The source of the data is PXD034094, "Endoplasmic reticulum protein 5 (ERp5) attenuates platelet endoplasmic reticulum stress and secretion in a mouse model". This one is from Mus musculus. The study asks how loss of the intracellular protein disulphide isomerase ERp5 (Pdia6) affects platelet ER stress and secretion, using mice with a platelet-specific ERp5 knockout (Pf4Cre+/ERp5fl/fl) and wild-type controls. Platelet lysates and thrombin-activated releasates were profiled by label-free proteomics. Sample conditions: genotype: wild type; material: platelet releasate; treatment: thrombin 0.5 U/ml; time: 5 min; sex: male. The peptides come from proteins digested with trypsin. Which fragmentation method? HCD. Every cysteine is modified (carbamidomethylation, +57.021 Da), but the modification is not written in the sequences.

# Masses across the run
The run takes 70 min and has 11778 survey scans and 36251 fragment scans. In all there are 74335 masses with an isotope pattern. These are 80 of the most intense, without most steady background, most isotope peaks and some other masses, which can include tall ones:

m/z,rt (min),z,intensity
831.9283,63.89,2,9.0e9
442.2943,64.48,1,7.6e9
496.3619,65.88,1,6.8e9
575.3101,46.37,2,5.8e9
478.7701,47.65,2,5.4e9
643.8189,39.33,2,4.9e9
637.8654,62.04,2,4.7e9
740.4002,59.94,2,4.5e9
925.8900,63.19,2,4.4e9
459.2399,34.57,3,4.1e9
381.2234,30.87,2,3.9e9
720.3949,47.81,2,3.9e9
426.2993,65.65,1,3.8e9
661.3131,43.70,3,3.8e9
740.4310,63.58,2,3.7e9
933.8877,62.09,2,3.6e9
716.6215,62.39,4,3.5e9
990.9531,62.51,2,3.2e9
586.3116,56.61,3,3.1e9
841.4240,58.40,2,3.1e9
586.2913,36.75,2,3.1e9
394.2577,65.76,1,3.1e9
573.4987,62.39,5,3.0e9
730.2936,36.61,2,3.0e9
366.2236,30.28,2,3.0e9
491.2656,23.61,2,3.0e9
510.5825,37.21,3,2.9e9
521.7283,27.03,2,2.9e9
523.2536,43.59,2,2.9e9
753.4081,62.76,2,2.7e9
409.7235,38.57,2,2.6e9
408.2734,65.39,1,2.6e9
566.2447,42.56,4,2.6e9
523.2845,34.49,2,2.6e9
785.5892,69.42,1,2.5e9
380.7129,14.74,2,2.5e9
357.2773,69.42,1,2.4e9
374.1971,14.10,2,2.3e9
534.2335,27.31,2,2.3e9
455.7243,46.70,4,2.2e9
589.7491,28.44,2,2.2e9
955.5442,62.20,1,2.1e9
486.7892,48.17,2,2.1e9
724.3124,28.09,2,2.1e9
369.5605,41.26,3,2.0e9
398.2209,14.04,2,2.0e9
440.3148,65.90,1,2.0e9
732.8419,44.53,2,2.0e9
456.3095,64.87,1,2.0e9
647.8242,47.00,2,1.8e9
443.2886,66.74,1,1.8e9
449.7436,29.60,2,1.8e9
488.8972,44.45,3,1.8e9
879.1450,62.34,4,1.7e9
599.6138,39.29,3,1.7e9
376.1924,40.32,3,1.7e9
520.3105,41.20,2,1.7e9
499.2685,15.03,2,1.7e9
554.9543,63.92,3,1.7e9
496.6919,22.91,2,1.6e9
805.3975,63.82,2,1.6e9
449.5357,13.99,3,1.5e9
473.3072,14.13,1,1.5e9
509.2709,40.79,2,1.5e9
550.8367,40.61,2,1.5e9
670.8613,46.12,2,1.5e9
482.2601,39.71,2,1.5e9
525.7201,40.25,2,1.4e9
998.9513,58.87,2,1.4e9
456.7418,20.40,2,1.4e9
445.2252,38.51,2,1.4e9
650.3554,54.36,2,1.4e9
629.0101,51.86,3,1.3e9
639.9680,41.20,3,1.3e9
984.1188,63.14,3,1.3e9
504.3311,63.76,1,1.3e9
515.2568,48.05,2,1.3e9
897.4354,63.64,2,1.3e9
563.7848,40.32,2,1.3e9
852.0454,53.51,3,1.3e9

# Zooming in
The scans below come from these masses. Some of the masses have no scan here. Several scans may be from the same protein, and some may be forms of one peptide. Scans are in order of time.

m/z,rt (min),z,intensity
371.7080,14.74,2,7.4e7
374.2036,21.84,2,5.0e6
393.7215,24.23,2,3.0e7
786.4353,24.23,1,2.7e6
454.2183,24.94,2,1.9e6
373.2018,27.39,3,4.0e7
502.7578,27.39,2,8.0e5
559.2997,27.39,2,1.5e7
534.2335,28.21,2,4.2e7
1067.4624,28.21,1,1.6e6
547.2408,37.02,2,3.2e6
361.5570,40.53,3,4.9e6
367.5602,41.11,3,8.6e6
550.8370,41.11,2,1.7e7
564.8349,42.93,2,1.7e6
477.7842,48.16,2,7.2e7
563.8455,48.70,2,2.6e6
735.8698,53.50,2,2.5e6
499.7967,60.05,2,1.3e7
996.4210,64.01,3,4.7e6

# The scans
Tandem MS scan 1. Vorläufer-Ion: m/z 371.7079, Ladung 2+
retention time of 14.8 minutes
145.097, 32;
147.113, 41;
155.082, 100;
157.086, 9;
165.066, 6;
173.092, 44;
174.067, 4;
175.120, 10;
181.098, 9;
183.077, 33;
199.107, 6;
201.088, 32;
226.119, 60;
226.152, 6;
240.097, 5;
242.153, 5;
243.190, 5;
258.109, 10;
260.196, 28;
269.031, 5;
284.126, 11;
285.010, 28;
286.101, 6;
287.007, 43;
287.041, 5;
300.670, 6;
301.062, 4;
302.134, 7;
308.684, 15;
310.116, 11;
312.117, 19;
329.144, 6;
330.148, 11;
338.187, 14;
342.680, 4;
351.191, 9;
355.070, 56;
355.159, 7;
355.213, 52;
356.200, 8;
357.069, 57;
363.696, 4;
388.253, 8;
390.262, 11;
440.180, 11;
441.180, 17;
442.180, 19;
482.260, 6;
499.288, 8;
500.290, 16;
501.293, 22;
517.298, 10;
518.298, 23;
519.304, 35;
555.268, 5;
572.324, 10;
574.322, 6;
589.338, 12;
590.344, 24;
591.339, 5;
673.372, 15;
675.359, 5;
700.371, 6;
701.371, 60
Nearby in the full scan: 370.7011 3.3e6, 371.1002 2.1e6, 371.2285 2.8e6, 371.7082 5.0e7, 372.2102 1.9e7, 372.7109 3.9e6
What each peak is: y1 147.113, y2 260.196, y3 388.253, y4 499.288, b2 173.092, b4 355.159, y4-NH3 482.260, b2-H2O 155.082, b3-H2O 226.119, a2 145.097, int(TAE(-18.01)) 284.126
Top hit: ATAE(-18.01)QLK
Chance of being right: 75%
Also possible: AT(-18.01)AEQLK 15%
The fragments leave the site open.
From: Albumin (Alb, P07724)

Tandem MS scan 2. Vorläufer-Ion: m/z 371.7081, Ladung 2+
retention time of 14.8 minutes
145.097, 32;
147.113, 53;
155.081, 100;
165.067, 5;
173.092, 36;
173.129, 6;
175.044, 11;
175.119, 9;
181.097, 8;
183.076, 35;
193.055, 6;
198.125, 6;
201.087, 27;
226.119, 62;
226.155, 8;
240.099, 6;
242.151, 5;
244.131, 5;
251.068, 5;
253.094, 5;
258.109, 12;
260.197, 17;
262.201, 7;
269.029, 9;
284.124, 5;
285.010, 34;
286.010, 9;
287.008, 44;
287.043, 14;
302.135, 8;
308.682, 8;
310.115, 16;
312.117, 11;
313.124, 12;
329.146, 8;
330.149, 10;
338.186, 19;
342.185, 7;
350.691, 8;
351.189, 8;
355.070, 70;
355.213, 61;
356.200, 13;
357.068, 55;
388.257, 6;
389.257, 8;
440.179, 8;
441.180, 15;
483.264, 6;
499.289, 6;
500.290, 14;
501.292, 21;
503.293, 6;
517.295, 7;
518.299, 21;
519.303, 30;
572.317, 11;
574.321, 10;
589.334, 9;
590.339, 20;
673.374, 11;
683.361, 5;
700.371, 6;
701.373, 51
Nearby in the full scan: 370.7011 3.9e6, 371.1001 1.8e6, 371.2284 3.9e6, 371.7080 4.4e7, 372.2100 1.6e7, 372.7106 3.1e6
What each peak is: y1 147.113, y2 260.197, y3 388.257, y4 499.289, b2 173.092, b3 244.131, b2-H2O 155.081, b3-H2O 226.119, a2 145.097, int(TAE(-18.01)) 284.124
Top hit: ATAE(-18.01)QLK
Chance of being right: 75%
Also possible: AT(-18.01)AEQLK 10%
The fragments leave the site open.
From: Albumin (Alb, P07724)

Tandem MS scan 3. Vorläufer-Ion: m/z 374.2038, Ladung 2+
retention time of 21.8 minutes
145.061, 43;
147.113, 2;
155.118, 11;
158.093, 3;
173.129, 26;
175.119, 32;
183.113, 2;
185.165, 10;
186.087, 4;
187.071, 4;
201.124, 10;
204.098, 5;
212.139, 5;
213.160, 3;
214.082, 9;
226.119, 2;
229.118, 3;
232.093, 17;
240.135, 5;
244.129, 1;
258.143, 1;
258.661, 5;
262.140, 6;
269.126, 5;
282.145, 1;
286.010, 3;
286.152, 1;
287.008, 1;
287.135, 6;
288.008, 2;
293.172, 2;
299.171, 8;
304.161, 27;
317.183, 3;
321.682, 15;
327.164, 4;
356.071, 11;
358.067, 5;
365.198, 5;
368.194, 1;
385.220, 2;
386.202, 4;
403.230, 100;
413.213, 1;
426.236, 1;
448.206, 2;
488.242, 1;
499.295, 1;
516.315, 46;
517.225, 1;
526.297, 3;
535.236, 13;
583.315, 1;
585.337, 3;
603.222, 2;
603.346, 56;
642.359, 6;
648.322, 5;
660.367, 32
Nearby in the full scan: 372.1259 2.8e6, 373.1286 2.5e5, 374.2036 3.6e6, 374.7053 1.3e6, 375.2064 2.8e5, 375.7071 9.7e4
What each peak is: y1 175.119, y2 304.161, y3 403.230, y4 516.315, y4++ 258.661, y5 603.346, y6 660.367, b2 145.061, b3 232.093, y1-NH3 158.093, y2-H2O 286.152, y2-NH3 287.135, y3-H2O 385.220, y3-NH3 386.202, y5-H2O 585.337, y5-H2O++ 293.172, y6-H2O 642.359, y6-H2O++ 321.682, b3-H2O 214.082, b4-H2O 327.164, b5-H2O 426.236, a3 204.098, precursor-H2O++ 365.198, int(SL-CO) 173.129, int(SL-H2O) 183.113, int(LV-CO) 185.165, int(SL) 201.124, int(LV) 213.160, int(VE) 229.118, int(GSL-H2O) 240.135, int(GSL) 258.143
Top hit: SGSLVER
Chance of being right: 99%
Also possible: n/a
From: Albumin (Alb, P07724)

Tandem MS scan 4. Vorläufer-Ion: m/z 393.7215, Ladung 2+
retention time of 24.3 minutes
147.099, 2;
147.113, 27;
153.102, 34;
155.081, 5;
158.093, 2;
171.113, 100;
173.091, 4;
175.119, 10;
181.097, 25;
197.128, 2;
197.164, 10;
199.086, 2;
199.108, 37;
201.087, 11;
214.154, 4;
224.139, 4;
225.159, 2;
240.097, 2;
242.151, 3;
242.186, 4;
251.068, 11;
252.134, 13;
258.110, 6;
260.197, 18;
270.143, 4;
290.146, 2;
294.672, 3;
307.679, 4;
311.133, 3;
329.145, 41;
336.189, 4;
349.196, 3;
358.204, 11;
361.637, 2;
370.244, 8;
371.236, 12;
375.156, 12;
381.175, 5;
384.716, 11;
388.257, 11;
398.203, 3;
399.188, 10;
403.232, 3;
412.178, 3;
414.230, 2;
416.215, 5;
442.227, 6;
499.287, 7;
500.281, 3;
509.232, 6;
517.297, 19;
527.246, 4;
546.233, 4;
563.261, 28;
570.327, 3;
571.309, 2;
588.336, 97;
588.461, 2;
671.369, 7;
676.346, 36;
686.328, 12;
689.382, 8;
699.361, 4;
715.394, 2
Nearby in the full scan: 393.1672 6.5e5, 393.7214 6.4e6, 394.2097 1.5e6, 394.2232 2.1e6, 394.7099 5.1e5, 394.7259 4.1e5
What each peak is: y1 147.113, y2 260.197, y3 388.257, y4 517.297, y5 588.336, y5++ 294.672, y6 689.382, b2 199.108, b3 270.143, b4 399.188, b5 527.246, y2-H2O 242.186, y3-H2O 370.244, y4-H2O 499.287, y5-H2O 570.327, y5-NH3 571.309, y6-H2O 671.369, y6-H2O++ 336.189, b2-H2O 181.097, b3-H2O 252.134, b4-H2O 381.175, b5-H2O 509.232, a2 171.113, a3 242.151, precursor-H2O++ 384.716, int(TA-H2O) 155.081, int(TA) 173.091, int(AE) 201.087, int(EQ-H2O) 240.097, int(EQ) 258.110, int(AEQ-H2O) 311.133, int(AEQ) 329.145, int(AEQL) 442.227
Top hit: (+26.02)-ATAEQLK
Chance of being right: 85%
Also possible: n/a
From: Albumin (Alb, P07724)

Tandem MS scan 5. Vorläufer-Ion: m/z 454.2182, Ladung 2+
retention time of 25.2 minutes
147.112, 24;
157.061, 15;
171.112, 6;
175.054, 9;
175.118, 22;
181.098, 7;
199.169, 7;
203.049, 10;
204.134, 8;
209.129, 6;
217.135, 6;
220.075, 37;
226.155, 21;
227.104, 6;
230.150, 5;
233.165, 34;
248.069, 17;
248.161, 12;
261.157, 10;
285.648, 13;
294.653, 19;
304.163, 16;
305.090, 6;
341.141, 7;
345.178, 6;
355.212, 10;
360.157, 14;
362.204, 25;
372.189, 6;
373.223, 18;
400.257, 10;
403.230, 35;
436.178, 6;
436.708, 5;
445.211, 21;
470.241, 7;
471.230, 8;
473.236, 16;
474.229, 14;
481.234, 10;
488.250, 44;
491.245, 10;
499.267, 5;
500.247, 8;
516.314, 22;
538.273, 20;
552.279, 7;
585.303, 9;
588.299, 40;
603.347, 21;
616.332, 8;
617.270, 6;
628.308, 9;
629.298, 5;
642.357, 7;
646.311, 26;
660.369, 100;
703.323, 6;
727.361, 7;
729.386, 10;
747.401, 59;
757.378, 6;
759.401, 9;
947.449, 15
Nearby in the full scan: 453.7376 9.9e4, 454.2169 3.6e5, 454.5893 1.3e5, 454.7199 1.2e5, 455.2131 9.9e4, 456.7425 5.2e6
Against scan 3, the neutral mass is about 160.03 Da heavier. Shared peaks include that scan's y1, y2, y3, y4, y5 and y6. Shifted by that mass: scan 3's b2 to 305.090 (b3 here).
What each peak is: y1 175.118, y2 304.163, y3 403.230, y4 516.314, y5 603.347, y6 660.369, y7 747.401, b2 248.069, b3 305.090, y6-H2O 642.357, y7-H2O 729.386, a2 220.075, precursor-H2O++ 445.211, int(SGSL) 345.178
Top hit: CSGSLVER
Chance of being right: 99%
Also possible: n/a
From: Albumin (Alb, P07724)

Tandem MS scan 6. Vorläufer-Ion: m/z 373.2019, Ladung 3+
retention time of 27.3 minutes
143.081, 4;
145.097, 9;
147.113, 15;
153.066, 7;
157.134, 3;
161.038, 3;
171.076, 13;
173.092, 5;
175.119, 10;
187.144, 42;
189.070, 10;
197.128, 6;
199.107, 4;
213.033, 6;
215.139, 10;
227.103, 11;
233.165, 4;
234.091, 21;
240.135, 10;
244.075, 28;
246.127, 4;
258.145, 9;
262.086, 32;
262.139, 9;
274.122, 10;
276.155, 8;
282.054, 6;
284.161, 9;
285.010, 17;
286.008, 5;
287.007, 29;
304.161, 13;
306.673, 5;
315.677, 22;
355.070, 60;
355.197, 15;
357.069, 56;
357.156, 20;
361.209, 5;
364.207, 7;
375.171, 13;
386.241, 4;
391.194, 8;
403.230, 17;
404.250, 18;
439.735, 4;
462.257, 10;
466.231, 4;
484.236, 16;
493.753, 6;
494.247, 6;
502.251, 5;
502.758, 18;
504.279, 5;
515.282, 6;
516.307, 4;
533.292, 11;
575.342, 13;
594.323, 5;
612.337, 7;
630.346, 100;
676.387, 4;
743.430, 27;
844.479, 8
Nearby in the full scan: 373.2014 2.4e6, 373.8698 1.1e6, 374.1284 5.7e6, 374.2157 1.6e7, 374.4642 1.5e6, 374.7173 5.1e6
What each peak is: y1 147.113, y2 276.155, y3 404.250, y4 533.292, y5 630.346, y5++ 315.677, y6 743.430, y7 844.479, y8++ 502.758, b2 274.122, b3 375.171, y2-H2O 258.145, y3-H2O 386.241, y4-H2O 515.282, y5-H2O 612.337, y5-H2O++ 306.673, y8-H2O++ 493.753, y8-NH3++ 494.247, b3-H2O 357.156, a2 246.127, int(PEK) 355.197
Top hit: ICTLPEKEK
Chance of being right: 99%
Also possible: n/a
From: Albumin (Alb, P07724)

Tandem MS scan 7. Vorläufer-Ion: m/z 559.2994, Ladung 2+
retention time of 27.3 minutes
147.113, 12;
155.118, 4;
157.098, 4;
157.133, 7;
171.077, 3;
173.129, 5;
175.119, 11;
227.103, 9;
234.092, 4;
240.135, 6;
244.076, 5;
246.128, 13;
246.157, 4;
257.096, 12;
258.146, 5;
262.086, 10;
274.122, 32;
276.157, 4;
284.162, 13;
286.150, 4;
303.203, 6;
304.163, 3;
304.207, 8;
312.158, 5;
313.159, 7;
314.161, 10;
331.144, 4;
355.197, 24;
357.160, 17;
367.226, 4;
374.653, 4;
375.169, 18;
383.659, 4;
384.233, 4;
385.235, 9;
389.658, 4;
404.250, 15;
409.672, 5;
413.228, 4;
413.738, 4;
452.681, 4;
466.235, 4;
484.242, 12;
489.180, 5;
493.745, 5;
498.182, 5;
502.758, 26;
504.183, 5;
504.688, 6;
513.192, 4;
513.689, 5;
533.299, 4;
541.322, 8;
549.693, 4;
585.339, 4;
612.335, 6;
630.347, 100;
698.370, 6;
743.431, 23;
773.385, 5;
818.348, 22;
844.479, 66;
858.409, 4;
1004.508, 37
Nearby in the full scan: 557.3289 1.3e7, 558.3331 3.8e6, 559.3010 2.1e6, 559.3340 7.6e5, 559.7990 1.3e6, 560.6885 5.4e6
Same neutral mass as scan 6, at another charge and at about the same time. Shared peaks include scan 6's y1, y2, y3, y4, y5, y6, y7 and y8++.
What each peak is: y1 147.113, y2 276.157, y3 404.250, y4 533.299, y5 630.347, y6 743.431, y7 844.479, y8 1004.508, y8++ 502.758, b2 274.122, b3 375.169, y2-H2O 258.146, y5-H2O 612.335, y7-H2O++ 413.738, b3-H2O 357.160, a2 246.128, int(PE) 227.103, int(CT-CO) 234.092, int(CT-H2O) 244.076, int(CT) 262.086, int(PEK) 355.197, int(PEKE) 484.242
Top hit: ICTLPEKEK
Chance of being right: 99%
Also possible: n/a
From: Albumin (Alb, P07724)

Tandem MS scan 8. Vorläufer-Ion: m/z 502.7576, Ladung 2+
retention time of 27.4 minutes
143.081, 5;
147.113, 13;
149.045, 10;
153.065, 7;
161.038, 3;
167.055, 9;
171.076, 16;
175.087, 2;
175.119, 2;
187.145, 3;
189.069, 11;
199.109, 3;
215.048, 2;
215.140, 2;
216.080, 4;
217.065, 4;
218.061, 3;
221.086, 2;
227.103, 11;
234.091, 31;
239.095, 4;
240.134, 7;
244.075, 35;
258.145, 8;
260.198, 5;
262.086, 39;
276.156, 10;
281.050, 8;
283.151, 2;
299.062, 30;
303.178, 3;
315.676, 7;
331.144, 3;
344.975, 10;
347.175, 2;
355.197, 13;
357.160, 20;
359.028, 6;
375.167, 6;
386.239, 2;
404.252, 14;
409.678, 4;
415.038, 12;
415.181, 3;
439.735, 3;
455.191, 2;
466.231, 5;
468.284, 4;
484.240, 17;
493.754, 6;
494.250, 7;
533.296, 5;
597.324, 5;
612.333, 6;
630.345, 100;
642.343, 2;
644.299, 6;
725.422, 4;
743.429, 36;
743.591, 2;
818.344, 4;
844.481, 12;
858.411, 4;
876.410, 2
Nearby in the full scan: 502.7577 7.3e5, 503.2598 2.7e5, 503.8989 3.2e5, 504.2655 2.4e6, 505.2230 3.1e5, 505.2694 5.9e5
Compared with scan 6, the neutral mass is about 113.08 Da lighter. The two peak together, so the shorter may have broken off the longer in the ion source. The peaks in common include scan 6's y1, y2, y3, y4, y5, y5++, y6 and y7. Shifted by that mass: that scan's b3 to 262.086 (b2 here).
What each peak is: y1 147.113, y2 276.156, y3 404.252, y4 533.296, y5 630.345, y5++ 315.676, y6 743.429, y7 844.481, b2 262.086, b3 375.167, b7 858.411, y2-H2O 258.145, y3-H2O 386.239, y5-H2O 612.333, y6-H2O 725.422, b2-H2O 244.075, b3-H2O 357.160, a2 234.091, a3 347.175, precursor-H2O++ 493.754, int(TL-CO) 187.145, int(PE-CO) 199.109, int(TL) 215.140, int(PE) 227.103, int(PEK) 355.197, int(LPEK) 468.284, int(PEKE) 484.240
Top hit: CTLPEKEK
Chance of being right: 99%
Also possible: n/a
From: Albumin (Alb, P07724)

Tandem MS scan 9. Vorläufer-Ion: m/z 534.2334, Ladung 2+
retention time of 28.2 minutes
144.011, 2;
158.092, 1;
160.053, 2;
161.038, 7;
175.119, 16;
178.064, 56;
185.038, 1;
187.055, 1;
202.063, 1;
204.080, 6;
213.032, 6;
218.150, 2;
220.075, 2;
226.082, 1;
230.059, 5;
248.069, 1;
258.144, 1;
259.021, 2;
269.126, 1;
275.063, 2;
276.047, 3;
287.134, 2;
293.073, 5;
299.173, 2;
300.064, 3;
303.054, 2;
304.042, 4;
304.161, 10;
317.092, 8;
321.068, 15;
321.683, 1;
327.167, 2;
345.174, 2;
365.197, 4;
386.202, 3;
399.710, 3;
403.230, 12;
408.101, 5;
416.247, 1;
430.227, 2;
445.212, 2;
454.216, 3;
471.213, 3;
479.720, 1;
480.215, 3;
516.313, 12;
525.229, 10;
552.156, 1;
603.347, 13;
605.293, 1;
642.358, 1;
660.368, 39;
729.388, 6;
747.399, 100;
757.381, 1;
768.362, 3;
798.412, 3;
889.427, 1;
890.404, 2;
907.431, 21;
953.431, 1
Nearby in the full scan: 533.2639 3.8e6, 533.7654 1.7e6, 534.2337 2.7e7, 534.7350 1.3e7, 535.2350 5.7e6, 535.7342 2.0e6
Relative to scan 5, the neutral mass is about 160.03 Da heavier. Recurring here: scan 5's y1, y2, y3, y4, y5, y6 and y7. Moved by the same mass: that scan's b2 to 408.101 (b3 here).
What each peak is: y1 175.119, y2 304.161, y3 403.230, y4 516.313, y5 603.347, y6 660.368, y7 747.399, y8 907.431, y8++ 454.216, b2 321.068, b3 408.101, b5 552.156, y1-NH3 158.092, y2-NH3 287.134, y3-NH3 386.202, y6-H2O 642.358, y6-H2O++ 321.683, y7-H2O 729.388, y7-H2O++ 365.197, y8-H2O 889.427, y8-NH3 890.404, y8-H2O++ 445.212, a2 293.073, precursor-H2O++ 525.229, int(CS-CO) 220.075, int(CS-H2O) 230.059, int(CS) 248.069, int(GSL) 258.144, int(SGSL) 345.174
Top hit: CCSGSLVER
Chance of being right: 99%
Also possible: n/a
From: Albumin (Alb, P07724)

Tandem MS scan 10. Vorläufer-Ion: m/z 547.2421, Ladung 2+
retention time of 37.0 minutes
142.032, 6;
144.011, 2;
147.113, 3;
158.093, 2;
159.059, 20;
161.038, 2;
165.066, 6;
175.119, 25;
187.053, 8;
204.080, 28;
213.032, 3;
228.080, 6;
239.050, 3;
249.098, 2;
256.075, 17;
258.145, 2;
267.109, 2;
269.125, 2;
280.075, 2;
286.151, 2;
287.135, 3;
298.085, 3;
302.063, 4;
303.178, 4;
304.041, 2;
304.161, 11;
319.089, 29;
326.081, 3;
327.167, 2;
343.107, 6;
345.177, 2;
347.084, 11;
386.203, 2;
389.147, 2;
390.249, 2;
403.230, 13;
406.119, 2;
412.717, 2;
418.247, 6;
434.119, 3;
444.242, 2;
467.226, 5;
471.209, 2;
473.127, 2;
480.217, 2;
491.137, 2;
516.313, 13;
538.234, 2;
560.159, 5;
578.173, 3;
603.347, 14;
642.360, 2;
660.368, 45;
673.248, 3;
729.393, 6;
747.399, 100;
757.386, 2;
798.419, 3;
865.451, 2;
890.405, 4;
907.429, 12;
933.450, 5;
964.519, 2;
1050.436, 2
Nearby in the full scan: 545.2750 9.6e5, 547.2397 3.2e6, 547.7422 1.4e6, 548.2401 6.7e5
Against scan 9, this peptide measures about 26.02 Da heavier. Recurring here: scan 9's y1, y2, y3, y4, y5, y6, y7 and y8. Moved by the same mass: scan 9's b2 to 347.084, b3 to 434.119, b5 to 578.173.
What each peak is: y1 175.119, y2 304.161, y3 403.230, y4 516.313, y5 603.347, y6 660.368, y7 747.399, y8 907.429, b1 187.053, b2 347.084, b3 434.119, b4 491.137, b5 578.173, y1-NH3 158.093, y2-H2O 286.151, y2-NH3 287.135, y3-NH3 386.203, y6-H2O 642.360, y7-H2O 729.393, y8-NH3 890.405, b4-H2O 473.127, b5-H2O 560.159, b6-H2O 673.248, a1 159.059, a2 319.089, a3 406.119, precursor-H2O++ 538.234, int(GSL) 258.145, int(SGSL) 345.177
Top hit: (+26.02)-CCSGSLVER
Chance of being right: 90%
Also possible: n/a
From: Albumin (Alb, P07724)

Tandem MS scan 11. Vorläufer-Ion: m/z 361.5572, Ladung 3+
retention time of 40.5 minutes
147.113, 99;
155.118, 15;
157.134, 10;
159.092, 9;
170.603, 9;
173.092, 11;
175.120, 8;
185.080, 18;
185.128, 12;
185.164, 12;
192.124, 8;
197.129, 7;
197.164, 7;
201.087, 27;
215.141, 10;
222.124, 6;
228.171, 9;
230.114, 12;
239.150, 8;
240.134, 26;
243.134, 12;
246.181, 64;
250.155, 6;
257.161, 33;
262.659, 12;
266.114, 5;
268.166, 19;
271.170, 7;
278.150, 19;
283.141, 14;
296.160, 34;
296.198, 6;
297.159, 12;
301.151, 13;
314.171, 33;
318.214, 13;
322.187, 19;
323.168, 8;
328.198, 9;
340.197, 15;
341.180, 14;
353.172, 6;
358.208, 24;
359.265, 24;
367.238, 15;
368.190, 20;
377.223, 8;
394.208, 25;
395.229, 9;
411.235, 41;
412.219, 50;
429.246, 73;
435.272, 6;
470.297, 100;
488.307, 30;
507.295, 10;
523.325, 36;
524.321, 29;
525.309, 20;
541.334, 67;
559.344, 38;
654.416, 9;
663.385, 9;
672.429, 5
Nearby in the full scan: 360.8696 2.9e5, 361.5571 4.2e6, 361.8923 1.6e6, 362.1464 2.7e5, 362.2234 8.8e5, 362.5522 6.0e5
What each peak is: y1 147.113, y2 246.181, y3 359.265, y4 488.307, y5 559.344, y6 672.429, b2 257.161, b3 340.197, b3++ 170.603, b4 411.235, b5 524.321, y2-H2O 228.171, y4-H2O 470.297, y5-H2O 541.334, y5-H2O++ 271.170, y6-H2O 654.416, b2-H2O 239.150, b2-NH3 240.134, b3-H2O 322.187, b3-NH3 323.168, b4-NH3 394.208, b5-NH3 507.295, int(AL-CO) 157.134, int(AE-CO) 173.092, int(AL) 185.128, int(AE) 201.087, int(EL-CO) 215.141, int(EL) 243.134, int(T(-18.01)AL-H2O) 250.155, int(T(-18.01)AL) 268.166, int(QT(-18.01)A) 283.141, int(LAE-H2O) 296.160, int(LAE) 314.171
Top hit: KQT(-18.01)ALAELVK
Chance of being right: 80%
Also possible: n/a
From: Albumin (Alb, P07724), if the peptide is right

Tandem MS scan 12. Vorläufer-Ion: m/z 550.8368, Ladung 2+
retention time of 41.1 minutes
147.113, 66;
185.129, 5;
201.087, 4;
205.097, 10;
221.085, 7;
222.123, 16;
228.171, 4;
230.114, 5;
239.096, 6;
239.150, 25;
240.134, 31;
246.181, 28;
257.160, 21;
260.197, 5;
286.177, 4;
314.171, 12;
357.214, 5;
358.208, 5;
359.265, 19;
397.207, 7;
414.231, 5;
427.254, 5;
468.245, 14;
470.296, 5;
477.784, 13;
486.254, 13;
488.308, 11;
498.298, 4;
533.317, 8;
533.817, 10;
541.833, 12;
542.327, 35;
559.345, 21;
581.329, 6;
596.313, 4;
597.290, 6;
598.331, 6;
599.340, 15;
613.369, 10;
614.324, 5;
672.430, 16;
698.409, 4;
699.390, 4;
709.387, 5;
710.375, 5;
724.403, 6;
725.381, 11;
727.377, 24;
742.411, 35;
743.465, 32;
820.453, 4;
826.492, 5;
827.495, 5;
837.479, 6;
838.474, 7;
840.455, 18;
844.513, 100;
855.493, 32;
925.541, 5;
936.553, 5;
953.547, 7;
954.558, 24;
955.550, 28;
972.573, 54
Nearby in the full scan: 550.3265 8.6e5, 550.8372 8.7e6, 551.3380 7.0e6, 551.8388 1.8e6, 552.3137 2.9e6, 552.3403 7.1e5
What each peak is: y1 147.113, y2 246.181, y3 359.265, y4 488.308, y5 559.345, y6 672.430, y7 743.465, y8 844.513, y9 972.573, b2 257.160, b3 358.208, b5 542.327, b6 613.369, b7 742.411, b8 855.493, b9 954.558, b9++ 477.784, y2-H2O 228.171, y4-H2O 470.296, y8-NH3 827.495, y9-NH3 955.550, b2-H2O 239.150, b2-NH3 240.134, b7-H2O 724.403, b7-NH3 725.381, b8-H2O 837.479, b8-NH3 838.474, b9-H2O 936.553, precursor-H2O++ 541.833, int(AL) 185.129, int(AE) 201.087, int(QT) 230.114, int(TAL) 286.177, int(LAE) 314.171, int(TALA) 357.214, int(LAEL) 427.254
Top hit: KQTALAELVK
Chance of being right: 99%
Also possible: n/a
From: Albumin (Alb, P07724)
Probably mixed in: RQEALELIK/2 at m/z 550.33, with y2 260.197, b5 598.331, b6 727.377, b7 840.455, b8 953.547

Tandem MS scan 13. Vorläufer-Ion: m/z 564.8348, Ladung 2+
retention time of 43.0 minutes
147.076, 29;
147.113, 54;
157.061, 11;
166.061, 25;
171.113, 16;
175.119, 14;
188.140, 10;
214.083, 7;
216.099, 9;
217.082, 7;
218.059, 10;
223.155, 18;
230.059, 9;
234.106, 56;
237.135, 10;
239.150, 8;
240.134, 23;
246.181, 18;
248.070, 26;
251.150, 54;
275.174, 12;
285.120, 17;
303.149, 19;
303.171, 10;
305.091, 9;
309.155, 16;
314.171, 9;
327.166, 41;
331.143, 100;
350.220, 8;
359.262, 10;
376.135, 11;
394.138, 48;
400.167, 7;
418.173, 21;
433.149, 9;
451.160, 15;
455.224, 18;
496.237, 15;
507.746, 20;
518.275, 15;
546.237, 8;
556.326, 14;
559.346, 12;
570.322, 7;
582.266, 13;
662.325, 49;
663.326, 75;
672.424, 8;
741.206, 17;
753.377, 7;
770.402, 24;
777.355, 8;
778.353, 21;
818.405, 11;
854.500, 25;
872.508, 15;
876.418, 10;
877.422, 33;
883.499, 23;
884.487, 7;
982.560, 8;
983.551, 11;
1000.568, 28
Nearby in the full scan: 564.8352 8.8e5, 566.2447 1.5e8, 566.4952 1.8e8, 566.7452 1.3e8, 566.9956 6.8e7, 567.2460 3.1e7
Relative to scan 12, this peptide measures about 28.00 Da heavier. Shared peaks include that scan's y1, y2, y3, y5 and y6. Shifted by that mass: scan 12's b5 to 570.322, b7 to 770.402, b8 to 883.499, b9 to 982.560, y8 to 872.508.
What each peak is: y1 147.113, y2 246.181, y3 359.262, y5 559.346, y6 672.424, y8 872.508, y9 1000.568, b5 570.322, b7 770.402, b8 883.499, b9 982.560, y8-H2O 854.500, y9-NH3 983.551, b2-H2O 239.150, b2-NH3 240.134, b7-NH3 753.377, precursor-NH3++ 556.326, int(T(+27.99)AL) 314.171
Top hit: KQT(+27.99)ALAELVK
Chance of being right: 90%
Also possible: n/a
From: Albumin (Alb, P07724)

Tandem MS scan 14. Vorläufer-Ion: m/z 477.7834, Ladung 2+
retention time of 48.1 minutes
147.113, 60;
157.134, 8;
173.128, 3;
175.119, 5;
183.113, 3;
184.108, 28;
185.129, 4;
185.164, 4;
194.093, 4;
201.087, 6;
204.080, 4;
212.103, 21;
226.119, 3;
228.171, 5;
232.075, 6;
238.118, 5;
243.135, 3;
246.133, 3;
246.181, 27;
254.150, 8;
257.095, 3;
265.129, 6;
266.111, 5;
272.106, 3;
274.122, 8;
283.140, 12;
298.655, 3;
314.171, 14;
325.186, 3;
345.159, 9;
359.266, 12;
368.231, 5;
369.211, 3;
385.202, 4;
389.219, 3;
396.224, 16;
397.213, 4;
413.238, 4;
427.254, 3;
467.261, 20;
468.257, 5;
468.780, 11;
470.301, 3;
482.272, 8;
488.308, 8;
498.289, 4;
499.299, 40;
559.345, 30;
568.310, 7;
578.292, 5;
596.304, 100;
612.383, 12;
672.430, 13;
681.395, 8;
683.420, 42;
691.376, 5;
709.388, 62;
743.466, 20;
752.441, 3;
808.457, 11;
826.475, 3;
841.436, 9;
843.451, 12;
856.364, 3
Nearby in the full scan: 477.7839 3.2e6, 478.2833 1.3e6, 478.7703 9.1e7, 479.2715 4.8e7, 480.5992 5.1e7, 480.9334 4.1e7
Relative to scan 12, this peptide measures about 146.11 Da lighter. Shared peaks include that scan's y1, y2, y3, y4, y5, y6 and y7. Shifted by that mass: that scan's b3 to 212.103 (b2 here), b5 to 396.224 (b4 here), b6 to 467.261 (b5 here), b7 to 596.304 (b6 here), b8 to 709.388 (b7 here).
What each peak is: y1 147.113, y2 246.181, y3 359.266, y4 488.308, y5 559.345, y6 672.430, y7 743.466, b2 212.103, b3 283.140, b4 396.224, b5 467.261, b6 596.304, b7 709.388, b8 808.457, y2-H2O 228.171, y4-H2O 470.301, b2-H2O 194.093, b3-H2O 265.129, b3-NH3 266.111, b6-H2O 578.292, b7-H2O 691.376, a2 184.108, a4 368.231, a6 568.310, a7 681.395, precursor-H2O++ 468.780, int(AL-CO) 157.134, int(AL) 185.129, int(AE) 201.087, int(EL) 243.135, int(LAE) 314.171, int(AELV) 413.238, int(LAEL) 427.254
Top hit: QT(-18.01)ALAELVK
Chance of being right: 90%
Also possible: n/a
From: Albumin (Alb, P07724)

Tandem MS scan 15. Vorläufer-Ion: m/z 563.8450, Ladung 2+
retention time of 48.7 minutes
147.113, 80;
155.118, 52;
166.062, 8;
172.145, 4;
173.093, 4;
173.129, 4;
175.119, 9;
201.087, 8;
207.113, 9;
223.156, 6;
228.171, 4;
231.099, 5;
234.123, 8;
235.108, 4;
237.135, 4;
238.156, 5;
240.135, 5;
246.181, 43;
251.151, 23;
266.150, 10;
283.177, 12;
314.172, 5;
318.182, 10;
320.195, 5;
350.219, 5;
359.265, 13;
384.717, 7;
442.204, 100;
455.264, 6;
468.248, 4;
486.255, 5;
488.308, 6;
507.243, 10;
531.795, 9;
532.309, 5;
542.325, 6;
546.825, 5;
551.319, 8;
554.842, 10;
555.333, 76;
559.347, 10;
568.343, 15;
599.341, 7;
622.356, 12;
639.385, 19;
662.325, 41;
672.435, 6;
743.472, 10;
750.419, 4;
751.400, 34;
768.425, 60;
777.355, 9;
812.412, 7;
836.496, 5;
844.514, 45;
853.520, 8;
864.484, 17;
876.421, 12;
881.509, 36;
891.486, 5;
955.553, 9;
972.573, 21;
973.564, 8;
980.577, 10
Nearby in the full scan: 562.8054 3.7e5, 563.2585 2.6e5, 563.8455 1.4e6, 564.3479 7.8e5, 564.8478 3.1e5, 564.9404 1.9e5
Relative to scan 12, this peptide measures about 26.02 Da heavier. The peaks in common include scan 12's y2, y3, y4, y5, y6, y7, y8 and y9. Moved by the same mass: that scan's b2 to 283.177, b5 to 568.343, b6 to 639.385, b7 to 768.425, b8 to 881.509.
What each peak is: y1 147.113, y2 246.181, y3 359.265, y4 488.308, y5 559.347, y6 672.435, y7 743.472, y8 844.514, y9 972.573, b1 155.118, b2 283.177, b4 455.264, b5 568.343, b6 639.385, b6++ 320.195, b7 768.425, b7++ 384.717, b8 881.509, b9 980.577, y2-H2O 228.171, y5-NH3 542.325, y9-NH3 955.553, b2-NH3 266.150, b5-NH3 551.319, b6-NH3 622.356, b7-H2O 750.419, b7-NH3 751.400, b8-NH3 864.484, a8 853.520, precursor-H2O++ 554.842, precursor-NH3++ 555.333, int(TA) 173.093, int(AE) 201.087, int(LAE) 314.172
Top hit: (+26.02)-KQTALAELVK
Chance of being right: 90%
Also possible: n/a
From: Albumin (Alb, P07724)

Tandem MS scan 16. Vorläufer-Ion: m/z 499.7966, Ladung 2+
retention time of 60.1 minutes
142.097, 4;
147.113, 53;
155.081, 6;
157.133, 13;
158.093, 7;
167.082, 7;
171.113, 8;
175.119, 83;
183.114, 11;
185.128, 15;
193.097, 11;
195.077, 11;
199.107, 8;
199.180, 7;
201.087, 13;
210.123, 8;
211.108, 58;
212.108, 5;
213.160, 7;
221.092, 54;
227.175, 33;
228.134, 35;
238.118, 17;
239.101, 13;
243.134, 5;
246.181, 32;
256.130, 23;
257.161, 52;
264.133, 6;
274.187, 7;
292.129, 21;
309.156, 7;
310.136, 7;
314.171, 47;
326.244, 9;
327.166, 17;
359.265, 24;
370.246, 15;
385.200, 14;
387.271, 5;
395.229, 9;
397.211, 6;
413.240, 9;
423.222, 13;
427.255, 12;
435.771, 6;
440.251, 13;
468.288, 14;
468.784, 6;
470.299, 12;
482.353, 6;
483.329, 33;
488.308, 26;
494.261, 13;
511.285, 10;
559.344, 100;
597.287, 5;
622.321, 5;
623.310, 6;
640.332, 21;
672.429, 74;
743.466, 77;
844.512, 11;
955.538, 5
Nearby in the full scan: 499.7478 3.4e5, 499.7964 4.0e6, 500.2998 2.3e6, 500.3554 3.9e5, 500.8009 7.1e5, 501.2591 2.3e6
Compared with scan 15, the neutral mass is about 128.10 Da lighter. The peaks in common include that scan's y1, y2, y3, y4, y5, y6, y7 and y8. Shifted by that mass: that scan's b2 to 155.081 (b1 here), b4 to 327.166 (b3 here), b5 to 440.251 (b4 here), b6 to 511.285 (b5 here), b7 to 640.332 (b6 here).
What each peak is: y1 147.113, y2 246.181, y3 359.265, y4 488.308, y5 559.344, y6 672.429, y7 743.466, y8 844.512, b1 155.081, b2 256.130, b3 327.166, b4 440.251, b5 511.285, b6 640.332, y4-H2O 470.299, b2-H2O 238.118, b2-NH3 239.101, b3-H2O 309.156, b3-NH3 310.136, b4-NH3 423.222, b5-NH3 494.261, b6-H2O 622.321, a2 228.134, int(AL-CO) 157.133, int(AL) 185.128, int(AE) 201.087, int(LV) 213.160, int(EL) 243.134, int(LAE) 314.171, int(AELV) 413.240, int(LAEL) 427.255
Top hit: (+26.02)-QTALAELVK
Chance of being right: 85%
Also possible: n/a
From: Albumin (Alb, P07724)

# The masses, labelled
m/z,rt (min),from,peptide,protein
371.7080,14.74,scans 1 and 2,ATAE(-18.01)QLK (site uncertain),Alb
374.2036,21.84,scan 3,SGSLVER,Alb
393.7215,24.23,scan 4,(+26.02)-ATAEQLK,Alb
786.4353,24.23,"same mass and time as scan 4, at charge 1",(+26.02)-ATAEQLK,Alb
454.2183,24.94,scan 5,CSGSLVER,Alb
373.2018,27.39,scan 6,ICTLPEKEK,Alb
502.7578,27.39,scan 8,CTLPEKEK,Alb
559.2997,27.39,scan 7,ICTLPEKEK,Alb
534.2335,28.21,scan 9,CCSGSLVER,Alb
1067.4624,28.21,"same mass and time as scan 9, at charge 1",CCSGSLVER,Alb
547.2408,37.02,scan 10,(+26.02)-CCSGSLVER,Alb
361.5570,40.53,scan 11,KQT(-18.01)ALAELVK (uncertain),"Alb, if the peptide is right"
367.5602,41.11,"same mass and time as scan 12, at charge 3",KQTALAELVK,Alb
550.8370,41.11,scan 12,KQTALAELVK,Alb
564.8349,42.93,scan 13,KQT(+27.99)ALAELVK,Alb
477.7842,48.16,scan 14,QT(-18.01)ALAELVK,Alb
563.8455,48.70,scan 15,(+26.02)-KQTALAELVK,Alb
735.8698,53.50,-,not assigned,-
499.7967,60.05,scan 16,(+26.02)-QTALAELVK,Alb
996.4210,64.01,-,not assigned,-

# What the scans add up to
- Scans 1, 2, 3, 4, 5, 6, 7, 8, 9, 10, 12, 13, 14, 15 and 16: 8 peptides of Albumin (Alb, P07724). These scans cover residues 500-508, 537-545, 549-558 and 563-569 of its 608 residues. Scan 11 may belong here too.